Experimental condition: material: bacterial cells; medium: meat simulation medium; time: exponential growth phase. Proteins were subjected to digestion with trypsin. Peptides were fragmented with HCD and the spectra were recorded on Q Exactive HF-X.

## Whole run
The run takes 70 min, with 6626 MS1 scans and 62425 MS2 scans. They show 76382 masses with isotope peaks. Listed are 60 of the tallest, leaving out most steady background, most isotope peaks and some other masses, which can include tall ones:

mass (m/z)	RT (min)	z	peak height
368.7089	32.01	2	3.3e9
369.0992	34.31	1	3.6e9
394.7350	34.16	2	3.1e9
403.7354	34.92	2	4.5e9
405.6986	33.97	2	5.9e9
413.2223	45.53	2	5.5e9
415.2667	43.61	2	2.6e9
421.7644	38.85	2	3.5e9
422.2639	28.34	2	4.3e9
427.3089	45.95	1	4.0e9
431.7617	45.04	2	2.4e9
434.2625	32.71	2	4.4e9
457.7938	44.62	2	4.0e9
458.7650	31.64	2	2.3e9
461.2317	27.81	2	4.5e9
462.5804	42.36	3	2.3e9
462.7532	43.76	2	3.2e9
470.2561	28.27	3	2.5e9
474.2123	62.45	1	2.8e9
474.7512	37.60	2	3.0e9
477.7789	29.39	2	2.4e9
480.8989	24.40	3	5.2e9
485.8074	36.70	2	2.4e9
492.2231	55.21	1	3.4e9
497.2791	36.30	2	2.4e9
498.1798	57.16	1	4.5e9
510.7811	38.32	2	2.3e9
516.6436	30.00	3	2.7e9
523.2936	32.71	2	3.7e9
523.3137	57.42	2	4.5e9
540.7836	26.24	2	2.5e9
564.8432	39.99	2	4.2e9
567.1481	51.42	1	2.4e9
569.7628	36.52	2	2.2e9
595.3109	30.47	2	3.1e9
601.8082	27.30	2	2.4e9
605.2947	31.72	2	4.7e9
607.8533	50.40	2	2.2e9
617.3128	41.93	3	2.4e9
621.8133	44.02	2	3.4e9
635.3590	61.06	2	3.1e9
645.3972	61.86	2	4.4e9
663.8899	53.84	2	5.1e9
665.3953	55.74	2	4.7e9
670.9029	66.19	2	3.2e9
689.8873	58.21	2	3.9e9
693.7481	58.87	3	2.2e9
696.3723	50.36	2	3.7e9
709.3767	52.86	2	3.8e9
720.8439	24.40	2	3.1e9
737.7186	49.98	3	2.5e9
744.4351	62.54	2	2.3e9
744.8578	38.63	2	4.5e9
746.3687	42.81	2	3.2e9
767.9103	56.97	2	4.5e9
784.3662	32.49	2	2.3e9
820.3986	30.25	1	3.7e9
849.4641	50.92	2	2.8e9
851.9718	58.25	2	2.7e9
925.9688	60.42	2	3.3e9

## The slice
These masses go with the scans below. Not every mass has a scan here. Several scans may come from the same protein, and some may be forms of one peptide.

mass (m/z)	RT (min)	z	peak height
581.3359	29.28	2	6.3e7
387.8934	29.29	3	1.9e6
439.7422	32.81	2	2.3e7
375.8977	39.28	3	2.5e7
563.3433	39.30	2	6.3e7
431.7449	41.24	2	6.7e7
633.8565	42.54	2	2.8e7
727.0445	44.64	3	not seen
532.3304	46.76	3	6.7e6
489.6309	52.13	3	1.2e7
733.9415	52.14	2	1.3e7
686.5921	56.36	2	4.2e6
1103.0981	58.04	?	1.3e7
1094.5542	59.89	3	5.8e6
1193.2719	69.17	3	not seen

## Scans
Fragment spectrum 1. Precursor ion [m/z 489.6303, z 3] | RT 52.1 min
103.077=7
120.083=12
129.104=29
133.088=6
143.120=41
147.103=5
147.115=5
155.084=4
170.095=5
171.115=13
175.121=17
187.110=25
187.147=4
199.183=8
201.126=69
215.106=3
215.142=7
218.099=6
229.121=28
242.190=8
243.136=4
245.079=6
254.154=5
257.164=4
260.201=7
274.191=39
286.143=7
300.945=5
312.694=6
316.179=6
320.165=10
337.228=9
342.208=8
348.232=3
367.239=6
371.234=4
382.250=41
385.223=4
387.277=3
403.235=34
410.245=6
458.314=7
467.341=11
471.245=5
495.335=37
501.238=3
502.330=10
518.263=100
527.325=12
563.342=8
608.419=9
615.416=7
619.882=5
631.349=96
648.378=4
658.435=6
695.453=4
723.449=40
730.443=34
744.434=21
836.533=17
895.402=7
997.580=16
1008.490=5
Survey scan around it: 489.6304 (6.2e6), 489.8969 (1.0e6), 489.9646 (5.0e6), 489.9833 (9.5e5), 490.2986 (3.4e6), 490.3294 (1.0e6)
Sequence: DIIKGPVILDEVR (near certain)
From: Capsular polysaccharide biosynthesis protein CpsC (RAK27_08230, A0AAW9K8N9)
Fragment matches:
103.077=7 <?>
120.083=12 <?>
129.104=29 <?>
133.088=6 <?>
143.120=41 <?>
147.103=5 <?>
147.115=5 <?>
155.084=4 <internal GP>
170.095=5 <?>
171.115=13 <?>
175.121=17 <y1>
187.110=25 <?>
187.147=4 <?>
199.183=8 <?>
201.126=69 <a2>
215.106=3 <?>
215.142=7 <?>
218.099=6 <?>
229.121=28 <b2>
242.190=8 <internal IK>
243.136=4 <?>
245.079=6 <internal DE>
254.154=5 <internal GPV>
257.164=4 <y2-17>
260.201=7 <?>
274.191=39 <y2>
286.143=7 <?>
300.945=5 <?>
312.694=6 <b6^2+>
316.179=6 <y5^2+>
320.165=10 <?>
337.228=9 <?>
342.208=8 <b3>
348.232=3 <?>
367.239=6 <internal GPVI>
371.234=4 <?>
382.250=41 <internal KGPV>
385.223=4 <y3-18>
387.277=3 <?>
403.235=34 <y3>
410.245=6 <?>
458.314=7 <?>
467.341=11 <?>
471.245=5 <?>
495.335=37 <?>
501.238=3 <y4-17>
502.330=10 <?>
518.263=100 <y4>
527.325=12 <b5>
563.342=8 <y10^2+>
608.419=9 <?>
615.416=7 <?>
619.882=5 <y11^2+>
631.349=96 <y5>
648.378=4 <?>
658.435=6 <?>
695.453=4 <a7>
723.449=40 <b7>
730.443=34 <?>
744.434=21 <y6>
836.533=17 <b8>
895.402=7 <?>
997.580=16 <y9>
1008.490=5 <?>

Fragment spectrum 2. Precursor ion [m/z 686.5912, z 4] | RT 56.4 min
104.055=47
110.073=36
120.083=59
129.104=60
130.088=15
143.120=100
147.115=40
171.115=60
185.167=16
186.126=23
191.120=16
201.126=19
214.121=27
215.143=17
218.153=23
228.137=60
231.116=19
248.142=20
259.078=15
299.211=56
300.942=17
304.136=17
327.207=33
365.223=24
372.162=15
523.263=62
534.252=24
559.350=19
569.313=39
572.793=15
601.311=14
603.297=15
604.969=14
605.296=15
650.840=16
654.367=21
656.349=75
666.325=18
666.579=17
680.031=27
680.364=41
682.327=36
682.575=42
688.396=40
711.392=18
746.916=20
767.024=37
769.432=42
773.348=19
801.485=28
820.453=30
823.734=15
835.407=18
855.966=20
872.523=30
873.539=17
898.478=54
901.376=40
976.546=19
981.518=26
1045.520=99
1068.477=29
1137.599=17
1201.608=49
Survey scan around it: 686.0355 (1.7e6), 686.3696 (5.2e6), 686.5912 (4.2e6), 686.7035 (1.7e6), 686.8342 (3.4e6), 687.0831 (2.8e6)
Sequence: none found

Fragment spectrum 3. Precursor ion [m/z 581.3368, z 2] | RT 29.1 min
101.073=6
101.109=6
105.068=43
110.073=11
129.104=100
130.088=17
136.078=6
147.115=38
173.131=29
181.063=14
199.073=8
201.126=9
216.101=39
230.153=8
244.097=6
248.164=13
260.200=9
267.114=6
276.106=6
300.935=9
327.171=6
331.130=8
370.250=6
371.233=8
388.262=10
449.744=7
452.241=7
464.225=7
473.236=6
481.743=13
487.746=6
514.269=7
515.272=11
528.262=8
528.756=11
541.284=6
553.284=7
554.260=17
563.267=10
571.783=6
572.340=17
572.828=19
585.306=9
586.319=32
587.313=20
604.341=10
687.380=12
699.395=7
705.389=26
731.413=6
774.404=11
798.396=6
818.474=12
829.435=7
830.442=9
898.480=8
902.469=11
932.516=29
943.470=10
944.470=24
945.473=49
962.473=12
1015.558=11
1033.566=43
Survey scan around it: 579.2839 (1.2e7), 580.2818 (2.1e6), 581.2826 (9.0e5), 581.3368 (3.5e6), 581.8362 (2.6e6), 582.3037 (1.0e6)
Sequence: KTNLTTDQLK (near certain)
From: Capsular polysaccharide biosynthesis protein CpsC (RAK27_08230, A0AAW9K8N9)
Fragment matches:
101.073=6 <immonium Q>
101.109=6 <a1>
105.068=43 <?>
110.073=11 <?>
129.104=100 <y1-18>
130.088=17 <y1-17>
136.078=6 <?>
147.115=38 <y1>
173.131=29 <?>
181.063=14 <?>
199.073=8 <?>
201.126=9 <?>
216.101=39 <?>
230.153=8 <b2>
244.097=6 <?>
248.164=13 <?>
260.200=9 <y2>
267.114=6 <?>
276.106=6 <?>
300.935=9 <?>
327.171=6 <b3-17>
331.130=8 <?>
370.250=6 <y3-18>
371.233=8 <y3-17>
388.262=10 <y3>
449.744=7 <?>
452.241=7 <?>
464.225=7 <?>
473.236=6 <?>
481.743=13 <?>
487.746=6 <?>
514.269=7 <?>
515.272=11 <?>
528.262=8 <?>
528.756=11 <?>
541.284=6 <?>
553.284=7 <?>
554.260=17 <?>
563.267=10 <?>
571.783=6 <?>
572.340=17 <?>
572.828=19 <parent-17^2+>
585.306=9 <?>
586.319=32 <?>
587.313=20 <y5-17>
604.341=10 <y5>
687.380=12 <y6-18>
699.395=7 <?>
705.389=26 <y6>
731.413=6 <?>
774.404=11 <b7>
798.396=6 <?>
818.474=12 <y7>
829.435=7 <?>
830.442=9 <?>
898.480=8 <?>
902.469=11 <b8>
932.516=29 <y8>
943.470=10 <?>
944.470=24 <?>
945.473=49 <?>
962.473=12 <?>
1015.558=11 <b9>
1033.566=43 <y9>

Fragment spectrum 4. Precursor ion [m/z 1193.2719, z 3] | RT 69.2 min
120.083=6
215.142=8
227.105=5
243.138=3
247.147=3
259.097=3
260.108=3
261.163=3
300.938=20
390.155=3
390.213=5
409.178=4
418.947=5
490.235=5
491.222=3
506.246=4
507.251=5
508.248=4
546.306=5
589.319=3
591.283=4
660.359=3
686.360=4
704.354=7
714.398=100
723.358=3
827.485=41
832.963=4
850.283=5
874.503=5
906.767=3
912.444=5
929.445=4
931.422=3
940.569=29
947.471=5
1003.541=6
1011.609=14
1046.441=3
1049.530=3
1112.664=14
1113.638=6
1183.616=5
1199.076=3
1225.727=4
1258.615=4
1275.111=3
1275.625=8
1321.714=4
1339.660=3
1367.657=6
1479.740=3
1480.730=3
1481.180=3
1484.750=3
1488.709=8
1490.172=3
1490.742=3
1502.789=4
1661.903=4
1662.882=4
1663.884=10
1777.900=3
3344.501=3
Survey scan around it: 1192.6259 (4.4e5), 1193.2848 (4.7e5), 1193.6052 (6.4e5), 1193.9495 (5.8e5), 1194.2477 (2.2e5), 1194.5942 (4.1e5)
Sequence: FINDTLGWTNLGAVSEMDEEELTAILPAGVNTR via the M+1 peak (very likely)
From: Capsular polysaccharide biosynthesis protein CpsC (RAK27_08230, A0AAW9K8N9)
Fragment matches:
120.083=6 <immonium F>
215.142=8 <internal TL>
227.105=5 <?>
243.138=3 <internal EL>
247.147=3 <?>
259.097=3 <internal EE>
260.108=3 <?>
261.163=3 <b2>
300.938=20 <?>
390.155=3 <?>
390.213=5 <y3>
409.178=4 <?>
418.947=5 <?>
490.235=5 <b4>
491.222=3 <?>
506.246=4 <?>
507.251=5 <?>
508.248=4 <?>
546.306=5 <y5>
589.319=3 <?>
591.283=4 <b5>
660.359=3 <?>
686.360=4 <b6-18>
704.354=7 <?>
714.398=100 <y7>
723.358=3 <?>
827.485=41 <y8>
832.963=4 <?>
850.283=5 <?>
874.503=5 <?>
906.767=3 <?>
912.444=5 <?>
929.445=4 <?>
931.422=3 <?>
940.569=29 <y9>
947.471=5 <b8>
1003.541=6 <?>
1011.609=14 <y10>
1046.441=3 <?>
1049.530=3 <?>
1112.664=14 <y11>
1113.638=6 <?>
1183.616=5 <?>
1199.076=3 <?>
1225.727=4 <y12>
1258.615=4 <b11-17>
1275.111=3 <?>
1275.625=8 <?>
1321.714=4 <?>
1339.660=3 <?>
1367.657=6 <?>
1479.740=3 <?>
1480.730=3 <?>
1481.180=3 <?>
1484.750=3 <?>
1488.709=8 <?>
1490.172=3 <?>
1490.742=3 <?>
1502.789=4 <b14>
1661.903=4 <?>
1662.882=4 <?>
1663.884=10 <?>
1777.900=3 <?>
3344.501=3 <?>

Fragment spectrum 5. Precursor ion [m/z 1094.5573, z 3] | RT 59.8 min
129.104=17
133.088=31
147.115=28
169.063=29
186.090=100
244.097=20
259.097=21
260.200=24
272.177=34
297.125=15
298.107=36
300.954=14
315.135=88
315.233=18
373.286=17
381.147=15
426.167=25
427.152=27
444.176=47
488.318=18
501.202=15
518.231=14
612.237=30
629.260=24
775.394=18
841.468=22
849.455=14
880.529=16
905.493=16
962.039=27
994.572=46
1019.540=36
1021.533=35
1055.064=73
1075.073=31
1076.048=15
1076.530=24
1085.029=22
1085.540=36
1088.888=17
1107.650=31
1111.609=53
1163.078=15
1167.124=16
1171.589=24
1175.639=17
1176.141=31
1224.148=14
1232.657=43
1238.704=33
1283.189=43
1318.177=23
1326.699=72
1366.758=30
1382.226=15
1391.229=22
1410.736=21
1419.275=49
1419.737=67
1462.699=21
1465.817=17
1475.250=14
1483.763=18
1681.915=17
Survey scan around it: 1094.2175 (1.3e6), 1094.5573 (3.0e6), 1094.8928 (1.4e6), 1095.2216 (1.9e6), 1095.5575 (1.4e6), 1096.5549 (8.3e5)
Sequence: ANEEGQSTNQLADLQTDVQMINTYKDIIK via the M+1 peak (near certain)
From: Capsular polysaccharide biosynthesis protein CpsC (RAK27_08230, A0AAW9K8N9)
Fragment matches:
129.104=17 <y1-18>
133.088=31 <?>
147.115=28 <y1>
169.063=29 <b2-17>
186.090=100 <b2>
244.097=20 <internal NE>
259.097=21 <internal EE>
260.200=24 <y2>
272.177=34 <?>
297.125=15 <b3-18>
298.107=36 <b3-17>
300.954=14 <?>
315.135=88 <b3>
315.233=18 <?>
373.286=17 <y3>
381.147=15 <?>
426.167=25 <b4-18>
427.152=27 <b4-17>
444.176=47 <b4>
488.318=18 <y4>
501.202=15 <b5>
518.231=14 <?>
612.237=30 <b6-17>
629.260=24 <b6>
775.394=18 <?>
841.468=22 <y14^2+>
849.455=14 <?>
880.529=16 <y7>
905.493=16 <y15^2+>
962.039=27 <y16^2+>
994.572=46 <y8>
1019.540=36 <y17^2+>
1021.533=35 <?>
1055.064=73 <y18^2+>
1075.073=31 <?>
1076.048=15 <?>
1076.530=24 <?>
1085.029=22 <?>
1085.540=36 <?>
1088.888=17 <?>
1107.650=31 <y9>
1111.609=53 <y19^2+>
1163.078=15 <?>
1167.124=16 <y20-17^2+>
1171.589=24 <?>
1175.639=17 <y20^2+>
1176.141=31 <y20^2+ M+1>
1224.148=14 <y21-17^2+>
1232.657=43 <y21^2+>
1238.704=33 <y10>
1283.189=43 <y22^2+>
1318.177=23 <y23-17^2+>
1326.699=72 <y23^2+>
1366.758=30 <y11>
1382.226=15 <y24-17^2+>
1391.229=22 <?>
1410.736=21 <y25-17^2+>
1419.275=49 <?>
1419.737=67 <?>
1462.699=21 <?>
1465.817=17 <y12>
1475.250=14 <y26-17^2+>
1483.763=18 <y26^2+>
1681.915=17 <y14>

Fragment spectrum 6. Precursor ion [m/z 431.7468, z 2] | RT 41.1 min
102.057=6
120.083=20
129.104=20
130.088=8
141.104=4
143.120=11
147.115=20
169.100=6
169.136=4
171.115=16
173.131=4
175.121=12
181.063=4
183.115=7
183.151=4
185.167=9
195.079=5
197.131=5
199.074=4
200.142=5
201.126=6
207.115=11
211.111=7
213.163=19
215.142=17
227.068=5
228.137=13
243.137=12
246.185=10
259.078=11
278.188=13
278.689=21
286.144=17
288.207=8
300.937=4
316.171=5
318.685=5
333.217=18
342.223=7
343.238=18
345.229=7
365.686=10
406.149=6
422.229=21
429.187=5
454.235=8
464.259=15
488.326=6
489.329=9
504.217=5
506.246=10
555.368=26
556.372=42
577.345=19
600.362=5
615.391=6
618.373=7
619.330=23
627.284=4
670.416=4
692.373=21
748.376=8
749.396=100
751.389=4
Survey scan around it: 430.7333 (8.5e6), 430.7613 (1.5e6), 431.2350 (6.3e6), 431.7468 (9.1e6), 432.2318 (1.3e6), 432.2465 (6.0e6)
Sequence: IGDIMSVK (near certain)
From: Capsular polysaccharide biosynthesis protein CpsC (RAK27_08230, A0AAW9K8N9)
Fragment matches:
102.057=6 <?>
120.083=20 <?>
129.104=20 <y1-18>
130.088=8 <y1-17>
141.104=4 <?>
143.120=11 <a2>
147.115=20 <y1>
169.100=6 <?>
169.136=4 <?>
171.115=16 <b2>
173.131=4 <?>
175.121=12 <?>
181.063=4 <?>
183.115=7 <?>
183.151=4 <?>
185.167=9 <?>
195.079=5 <?>
197.131=5 <?>
199.074=4 <?>
200.142=5 <?>
201.126=6 <?>
207.115=11 <?>
211.111=7 <?>
213.163=19 <?>
215.142=17 <?>
227.068=5 <?>
228.137=13 <?>
243.137=12 <?>
246.185=10 <y2>
259.078=11 <?>
278.188=13 <?>
278.689=21 <?>
286.144=17 <b3>
288.207=8 <?>
300.937=4 <?>
316.171=5 <?>
318.685=5 <?>
333.217=18 <y3>
342.223=7 <?>
343.238=18 <?>
345.229=7 <?>
365.686=10 <?>
406.149=6 <?>
422.229=21 <?>
429.187=5 <?>
454.235=8 <?>
464.259=15 <y4>
488.326=6 <?>
489.329=9 <?>
504.217=5 <?>
506.246=10 <?>
555.368=26 <?>
556.372=42 <?>
577.345=19 <y5>
600.362=5 <?>
615.391=6 <?>
618.373=7 <?>
619.330=23 <?>
627.284=4 <?>
670.416=4 <?>
692.373=21 <y6>
748.376=8 <?>
749.396=100 <y7>
751.389=4 <?>

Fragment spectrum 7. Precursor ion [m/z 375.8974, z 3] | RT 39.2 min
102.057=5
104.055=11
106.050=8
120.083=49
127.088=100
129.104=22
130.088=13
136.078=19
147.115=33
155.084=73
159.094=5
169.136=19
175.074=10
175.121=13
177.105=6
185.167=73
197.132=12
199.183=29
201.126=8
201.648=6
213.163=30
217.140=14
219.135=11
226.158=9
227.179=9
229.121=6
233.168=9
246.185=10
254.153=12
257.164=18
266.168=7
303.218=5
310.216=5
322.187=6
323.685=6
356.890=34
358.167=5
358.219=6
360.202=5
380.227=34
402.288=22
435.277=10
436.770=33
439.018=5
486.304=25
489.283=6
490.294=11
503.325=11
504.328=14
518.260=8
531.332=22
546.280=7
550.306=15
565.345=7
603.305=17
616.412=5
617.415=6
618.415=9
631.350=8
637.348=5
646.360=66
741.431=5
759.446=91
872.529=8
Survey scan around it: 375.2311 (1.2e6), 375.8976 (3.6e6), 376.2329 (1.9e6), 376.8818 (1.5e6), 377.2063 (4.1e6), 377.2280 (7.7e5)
Sequence: GPVILDEVRK (near certain)
From: Capsular polysaccharide biosynthesis protein CpsC (RAK27_08230, A0AAW9K8N9)
Fragment matches:
102.057=5 <immonium E>
104.055=11 <?>
106.050=8 <?>
120.083=49 <?>
127.088=100 <a2>
129.104=22 <y1-18>
130.088=13 <y1-17>
136.078=19 <?>
147.115=33 <y1>
155.084=73 <b2>
159.094=5 <?>
169.136=19 <internal PV-28>
175.074=10 <?>
175.121=13 <?>
177.105=6 <?>
185.167=73 <internal VI-28>
197.132=12 <internal PV>
199.183=29 <internal IL-28>
201.126=8 <internal LD-28>
201.648=6 <y3^2+>
213.163=30 <internal VI>
217.140=14 <?>
219.135=11 <?>
226.158=9 <a3>
227.179=9 <internal IL>
229.121=6 <internal LD>
233.168=9 <?>
246.185=10 <?>
254.153=12 <b3>
257.164=18 <y4-18^2+>
266.168=7 <y4^2+>
303.218=5 <y2>
310.216=5 <internal PVI>
322.187=6 <?>
323.685=6 <y5^2+>
356.890=34 <y9^3+>
358.167=5 <internal LDE>
358.219=6 <?>
360.202=5 <?>
380.227=34 <y6^2+>
402.288=22 <y3>
435.277=10 <?>
436.770=33 <y7^2+>
439.018=5 <?>
486.304=25 <y8^2+>
489.283=6 <?>
490.294=11 <b9^2+>
503.325=11 <?>
504.328=14 <?>
518.260=8 <?>
531.332=22 <y4>
546.280=7 <?>
550.306=15 <?>
565.345=7 <?>
603.305=17 <?>
616.412=5 <?>
617.415=6 <?>
618.415=9 <?>
631.350=8 <?>
637.348=5 <?>
646.360=66 <y5>
741.431=5 <y6-18>
759.446=91 <y6>
872.529=8 <y7>

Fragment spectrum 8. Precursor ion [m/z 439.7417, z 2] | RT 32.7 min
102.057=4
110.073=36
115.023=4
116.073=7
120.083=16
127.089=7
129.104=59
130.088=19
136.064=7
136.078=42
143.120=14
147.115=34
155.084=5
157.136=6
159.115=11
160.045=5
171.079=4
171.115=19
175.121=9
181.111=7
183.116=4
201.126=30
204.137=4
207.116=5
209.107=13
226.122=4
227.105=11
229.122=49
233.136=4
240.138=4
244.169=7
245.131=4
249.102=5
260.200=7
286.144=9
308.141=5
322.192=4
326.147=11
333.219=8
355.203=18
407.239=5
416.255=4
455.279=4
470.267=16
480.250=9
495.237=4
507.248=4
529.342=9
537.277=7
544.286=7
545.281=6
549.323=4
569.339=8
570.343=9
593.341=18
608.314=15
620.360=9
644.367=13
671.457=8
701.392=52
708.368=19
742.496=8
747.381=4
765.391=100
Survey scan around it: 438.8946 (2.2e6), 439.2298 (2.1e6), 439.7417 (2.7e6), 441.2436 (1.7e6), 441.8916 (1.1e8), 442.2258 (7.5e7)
Relative to scan 6, this peptide measures about 15.99 Da heavier. The peaks in common include scan 6's b2, b3, y1 and y3. Shifted by that mass: scan 6's y4 to 480.250, y5 to 593.341, y6 to 708.368, y7 to 765.391.
Sequence: IGDIM(+15.99)SVK (near certain)
From: Capsular polysaccharide biosynthesis protein CpsC (RAK27_08230, A0AAW9K8N9)
Fragment matches:
102.057=4 <?>
110.073=36 <?>
115.023=4 <?>
116.073=7 <?>
120.083=16 <?>
127.089=7 <?>
129.104=59 <y1-18>
130.088=19 <y1-17>
136.064=7 <?>
136.078=42 <?>
143.120=14 <a2>
147.115=34 <y1>
155.084=5 <?>
157.136=6 <?>
159.115=11 <?>
160.045=5 <?>
171.079=4 <?>
171.115=19 <b2>
175.121=9 <?>
181.111=7 <?>
183.116=4 <?>
201.126=30 <?>
204.137=4 <?>
207.116=5 <?>
209.107=13 <?>
226.122=4 <?>
227.105=11 <?>
229.122=49 <?>
233.136=4 <?>
240.138=4 <?>
244.169=7 <?>
245.131=4 <?>
249.102=5 <?>
260.200=7 <?>
286.144=9 <b3>
308.141=5 <?>
322.192=4 <?>
326.147=11 <?>
333.219=8 <y3>
355.203=18 <?>
407.239=5 <?>
416.255=4 <y4-64>
455.279=4 <?>
470.267=16 <?>
480.250=9 <y4>
495.237=4 <?>
507.248=4 <?>
529.342=9 <y5-64>
537.277=7 <?>
544.286=7 <?>
545.281=6 <?>
549.323=4 <?>
569.339=8 <?>
570.343=9 <?>
593.341=18 <y5>
608.314=15 <?>
620.360=9 <?>
644.367=13 <y6-64>
671.457=8 <?>
701.392=52 <y7-64>
708.368=19 <y6>
742.496=8 <?>
747.381=4 <y7-18>
765.391=100 <y7>
Another precursor seems to contribute: HAIAVGALK (2+, m/z 440.28): b2 209.107, y2 260.200, b3 322.192, b6 549.323, b7 620.360, y7 671.457, y8 742.496

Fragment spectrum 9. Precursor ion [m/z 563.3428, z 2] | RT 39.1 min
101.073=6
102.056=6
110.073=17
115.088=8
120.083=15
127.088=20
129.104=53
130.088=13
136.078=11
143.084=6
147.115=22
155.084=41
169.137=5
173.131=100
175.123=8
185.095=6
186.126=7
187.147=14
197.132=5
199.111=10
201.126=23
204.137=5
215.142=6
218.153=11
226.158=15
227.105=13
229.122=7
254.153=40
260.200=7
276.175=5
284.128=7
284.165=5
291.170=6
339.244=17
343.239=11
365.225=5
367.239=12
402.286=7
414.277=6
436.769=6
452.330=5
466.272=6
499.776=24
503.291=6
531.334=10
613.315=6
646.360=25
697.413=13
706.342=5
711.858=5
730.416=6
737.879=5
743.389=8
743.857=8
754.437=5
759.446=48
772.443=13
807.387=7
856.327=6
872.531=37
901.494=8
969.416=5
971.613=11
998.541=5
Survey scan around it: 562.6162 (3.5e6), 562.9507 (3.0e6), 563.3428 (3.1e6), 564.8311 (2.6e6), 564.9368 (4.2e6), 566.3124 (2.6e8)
The same neutral mass as scan 7, in a different charge state and at about the same time. Recurring here: that scan's b3, y1, y3, y4, y5, y6, y7 and y7^2+.
Sequence: GPVILDEVRK (near certain)
From: Capsular polysaccharide biosynthesis protein CpsC (RAK27_08230, A0AAW9K8N9)
Fragment matches:
101.073=6 <?>
102.056=6 <immonium E>
110.073=17 <?>
115.088=8 <?>
120.083=15 <?>
127.088=20 <a2>
129.104=53 <y1-18>
130.088=13 <y1-17>
136.078=11 <?>
143.084=6 <?>
147.115=22 <y1>
155.084=41 <b2>
169.137=5 <?>
173.131=100 <?>
175.123=8 <?>
185.095=6 <?>
186.126=7 <?>
187.147=14 <?>
197.132=5 <?>
199.111=10 <?>
201.126=23 <?>
204.137=5 <?>
215.142=6 <?>
218.153=11 <?>
226.158=15 <a3>
227.105=13 <?>
229.122=7 <?>
254.153=40 <b3>
260.200=7 <?>
276.175=5 <?>
284.128=7 <?>
284.165=5 <?>
291.170=6 <?>
339.244=17 <a4>
343.239=11 <?>
365.225=5 <?>
367.239=12 <b4>
402.286=7 <y3>
414.277=6 <?>
436.769=6 <y7^2+>
452.330=5 <?>
466.272=6 <?>
499.776=24 <?>
503.291=6 <?>
531.334=10 <y4>
613.315=6 <?>
646.360=25 <y5>
697.413=13 <?>
706.342=5 <?>
711.858=5 <?>
730.416=6 <?>
737.879=5 <?>
743.389=8 <?>
743.857=8 <?>
754.437=5 <?>
759.446=48 <y6>
772.443=13 <?>
807.387=7 <?>
856.327=6 <?>
872.531=37 <y7>
901.494=8 <?>
969.416=5 <?>
971.613=11 <?>
998.541=5 <?>

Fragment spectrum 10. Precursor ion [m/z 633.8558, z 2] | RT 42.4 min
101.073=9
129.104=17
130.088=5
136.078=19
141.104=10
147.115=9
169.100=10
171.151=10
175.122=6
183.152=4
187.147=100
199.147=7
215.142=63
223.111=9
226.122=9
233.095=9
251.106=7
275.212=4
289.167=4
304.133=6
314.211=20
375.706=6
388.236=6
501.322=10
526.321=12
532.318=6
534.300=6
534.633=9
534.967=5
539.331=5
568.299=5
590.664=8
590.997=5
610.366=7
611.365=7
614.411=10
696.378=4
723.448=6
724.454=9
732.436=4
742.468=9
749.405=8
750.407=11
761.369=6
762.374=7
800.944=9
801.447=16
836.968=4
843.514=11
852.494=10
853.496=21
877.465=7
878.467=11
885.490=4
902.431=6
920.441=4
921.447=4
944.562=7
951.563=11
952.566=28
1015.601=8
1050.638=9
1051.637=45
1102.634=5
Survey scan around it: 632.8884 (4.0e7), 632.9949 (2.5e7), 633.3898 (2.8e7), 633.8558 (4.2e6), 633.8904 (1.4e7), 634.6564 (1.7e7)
Sequence: YSATTQLLVNR via the M+1 peak (near certain)
From: Capsular polysaccharide biosynthesis protein CpsC (RAK27_08230, A0AAW9K8N9)
Fragment matches:
101.073=9 <immonium Q>
129.104=17 <?>
130.088=5 <?>
136.078=19 <immonium Y>
141.104=10 <?>
147.115=9 <?>
169.100=10 <?>
171.151=10 <?>
175.122=6 <y1>
183.152=4 <?>
187.147=100 <?>
199.147=7 <?>
215.142=63 <?>
223.111=9 <a2>
226.122=9 <?>
233.095=9 <b2-18>
251.106=7 <b2>
275.212=4 <?>
289.167=4 <y2>
304.133=6 <b3-18>
314.211=20 <?>
375.706=6 <?>
388.236=6 <y3>
501.322=10 <y4>
526.321=12 <?>
532.318=6 <?>
534.300=6 <?>
534.633=9 <?>
534.967=5 <?>
539.331=5 <?>
568.299=5 <?>
590.664=8 <?>
590.997=5 <?>
610.366=7 <?>
611.365=7 <?>
614.411=10 <y5>
696.378=4 <?>
723.448=6 <?>
724.454=9 <?>
732.436=4 <?>
742.468=9 <y6>
749.405=8 <?>
750.407=11 <?>
761.369=6 <?>
762.374=7 <?>
800.944=9 <?>
801.447=16 <?>
836.968=4 <?>
843.514=11 <y7>
852.494=10 <?>
853.496=21 <?>
877.465=7 <?>
878.467=11 <b8>
885.490=4 <?>
902.431=6 <?>
920.441=4 <?>
921.447=4 <?>
944.562=7 <y8>
951.563=11 <?>
952.566=28 <?>
1015.601=8 <y9>
1050.638=9 <?>
1051.637=45 <?>
1102.634=5 <y10>

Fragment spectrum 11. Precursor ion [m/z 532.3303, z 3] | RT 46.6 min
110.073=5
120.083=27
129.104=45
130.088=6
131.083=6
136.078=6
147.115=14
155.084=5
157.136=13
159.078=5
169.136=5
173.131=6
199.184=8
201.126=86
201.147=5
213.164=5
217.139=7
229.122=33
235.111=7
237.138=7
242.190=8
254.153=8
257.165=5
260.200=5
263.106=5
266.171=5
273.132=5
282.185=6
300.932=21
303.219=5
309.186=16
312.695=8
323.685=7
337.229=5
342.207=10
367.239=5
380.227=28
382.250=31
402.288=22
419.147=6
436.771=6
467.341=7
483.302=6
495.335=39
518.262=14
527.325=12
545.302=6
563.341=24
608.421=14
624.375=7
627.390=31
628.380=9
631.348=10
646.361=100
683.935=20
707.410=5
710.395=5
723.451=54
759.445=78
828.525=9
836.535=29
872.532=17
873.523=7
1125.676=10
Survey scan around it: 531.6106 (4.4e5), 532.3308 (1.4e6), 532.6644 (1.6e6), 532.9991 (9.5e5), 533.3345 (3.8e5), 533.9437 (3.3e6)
Against scan 1, this peptide measures about 128.10 Da heavier. Shared peaks include that scan's b2, b3, b5, b6^2+, b7 and b8. Moved by the same mass, divided by the ion's charge: scan 1's y1 to 303.219 (y2 here), y2 to 402.288 (y3 here), y4 to 646.361 (y5 here), y5 to 759.445 (y6 here), y5^2+ to 380.227 (y6^2+ here).
Sequence: DIIKGPVILDEVRK (near certain)
From: Capsular polysaccharide biosynthesis protein CpsC (RAK27_08230, A0AAW9K8N9)
Fragment matches:
110.073=5 <?>
120.083=27 <?>
129.104=45 <y1-18>
130.088=6 <y1-17>
131.083=6 <?>
136.078=6 <?>
147.115=14 <y1>
155.084=5 <internal GP>
157.136=13 <?>
159.078=5 <?>
169.136=5 <?>
173.131=6 <?>
199.184=8 <?>
201.126=86 <a2>
201.147=5 <?>
213.164=5 <internal VI>
217.139=7 <?>
229.122=33 <b2>
235.111=7 <?>
237.138=7 <?>
242.190=8 <internal IK>
254.153=8 <internal GPV>
257.165=5 <y4-18^2+>
260.200=5 <?>
263.106=5 <?>
266.171=5 <y4^2+>
273.132=5 <?>
282.185=6 <?>
300.932=21 <?>
303.219=5 <y2>
309.186=16 <?>
312.695=8 <b6^2+>
323.685=7 <y5^2+>
337.229=5 <?>
342.207=10 <b3>
367.239=5 <internal GPVI>
380.227=28 <y6^2+>
382.250=31 <internal KGPV>
402.288=22 <y3>
419.147=6 <?>
436.771=6 <y7^2+>
467.341=7 <?>
483.302=6 <?>
495.335=39 <?>
518.262=14 <?>
527.325=12 <b5>
545.302=6 <?>
563.341=24 <y10^2+>
608.421=14 <?>
624.375=7 <b6>
627.390=31 <y11^2+>
628.380=9 <?>
631.348=10 <?>
646.361=100 <y5>
683.935=20 <y12^2+>
707.410=5 <?>
710.395=5 <?>
723.451=54 <b7>
759.445=78 <y6>
828.525=9 <?>
836.535=29 <b8>
872.532=17 <y7>
873.523=7 <?>
1125.676=10 <y10>

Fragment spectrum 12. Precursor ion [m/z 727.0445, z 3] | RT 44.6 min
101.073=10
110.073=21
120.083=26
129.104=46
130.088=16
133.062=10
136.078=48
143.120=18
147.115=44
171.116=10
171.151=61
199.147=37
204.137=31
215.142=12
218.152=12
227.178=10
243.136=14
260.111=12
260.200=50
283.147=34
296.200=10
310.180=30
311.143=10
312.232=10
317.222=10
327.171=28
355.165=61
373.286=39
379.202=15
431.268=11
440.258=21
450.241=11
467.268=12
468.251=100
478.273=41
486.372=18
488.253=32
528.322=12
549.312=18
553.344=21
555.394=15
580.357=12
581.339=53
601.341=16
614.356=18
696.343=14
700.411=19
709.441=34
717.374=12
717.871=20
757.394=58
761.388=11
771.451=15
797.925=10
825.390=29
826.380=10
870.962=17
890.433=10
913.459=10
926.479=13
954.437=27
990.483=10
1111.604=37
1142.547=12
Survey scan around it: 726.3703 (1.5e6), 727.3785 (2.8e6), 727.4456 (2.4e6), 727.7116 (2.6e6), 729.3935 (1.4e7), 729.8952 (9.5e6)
Sequence: none found

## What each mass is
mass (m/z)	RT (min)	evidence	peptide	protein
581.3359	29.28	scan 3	KTNLTTDQLK	Capsular polysaccharide biosynthesis protein CpsC (A0AAW9K8N9)
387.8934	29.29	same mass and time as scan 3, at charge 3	KTNLTTDQLK	Capsular polysaccharide biosynthesis protein CpsC (A0AAW9K8N9)
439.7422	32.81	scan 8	IGDIM(+15.99)SVK	Capsular polysaccharide biosynthesis protein CpsC (A0AAW9K8N9)
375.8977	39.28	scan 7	GPVILDEVRK	Capsular polysaccharide biosynthesis protein CpsC (A0AAW9K8N9)
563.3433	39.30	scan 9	GPVILDEVRK	Capsular polysaccharide biosynthesis protein CpsC (A0AAW9K8N9)
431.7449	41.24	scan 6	IGDIMSVK	Capsular polysaccharide biosynthesis protein CpsC (A0AAW9K8N9)
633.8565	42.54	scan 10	YSATTQLLVNR via the M+1 peak	Capsular polysaccharide biosynthesis protein CpsC (A0AAW9K8N9)
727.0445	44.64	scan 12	unlabelled	-
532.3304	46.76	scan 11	DIIKGPVILDEVRK	Capsular polysaccharide biosynthesis protein CpsC (A0AAW9K8N9)
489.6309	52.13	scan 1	DIIKGPVILDEVR	Capsular polysaccharide biosynthesis protein CpsC (A0AAW9K8N9)
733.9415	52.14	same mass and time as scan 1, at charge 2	DIIKGPVILDEVR	Capsular polysaccharide biosynthesis protein CpsC (A0AAW9K8N9)
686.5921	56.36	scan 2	unlabelled	-
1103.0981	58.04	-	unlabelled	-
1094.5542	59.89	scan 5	ANEEGQSTNQLADLQTDVQMINTYKDIIK via the M+1 peak	Capsular polysaccharide biosynthesis protein CpsC (A0AAW9K8N9)
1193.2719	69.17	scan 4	FINDTLGWTNLGAVSEMDEEELTAILPAGVNTR via the M+1 peak	Capsular polysaccharide biosynthesis protein CpsC (A0AAW9K8N9)

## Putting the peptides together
- Scans 1, 3, 4, 5, 6, 7, 8, 9, 10 and 11: 8 peptides of Capsular polysaccharide biosynthesis protein CpsC (RAK27_08230, A0AAW9K8N9). These scans cover residues 44-93, 96-105, 146-153 and 206-238 of its 245 residues.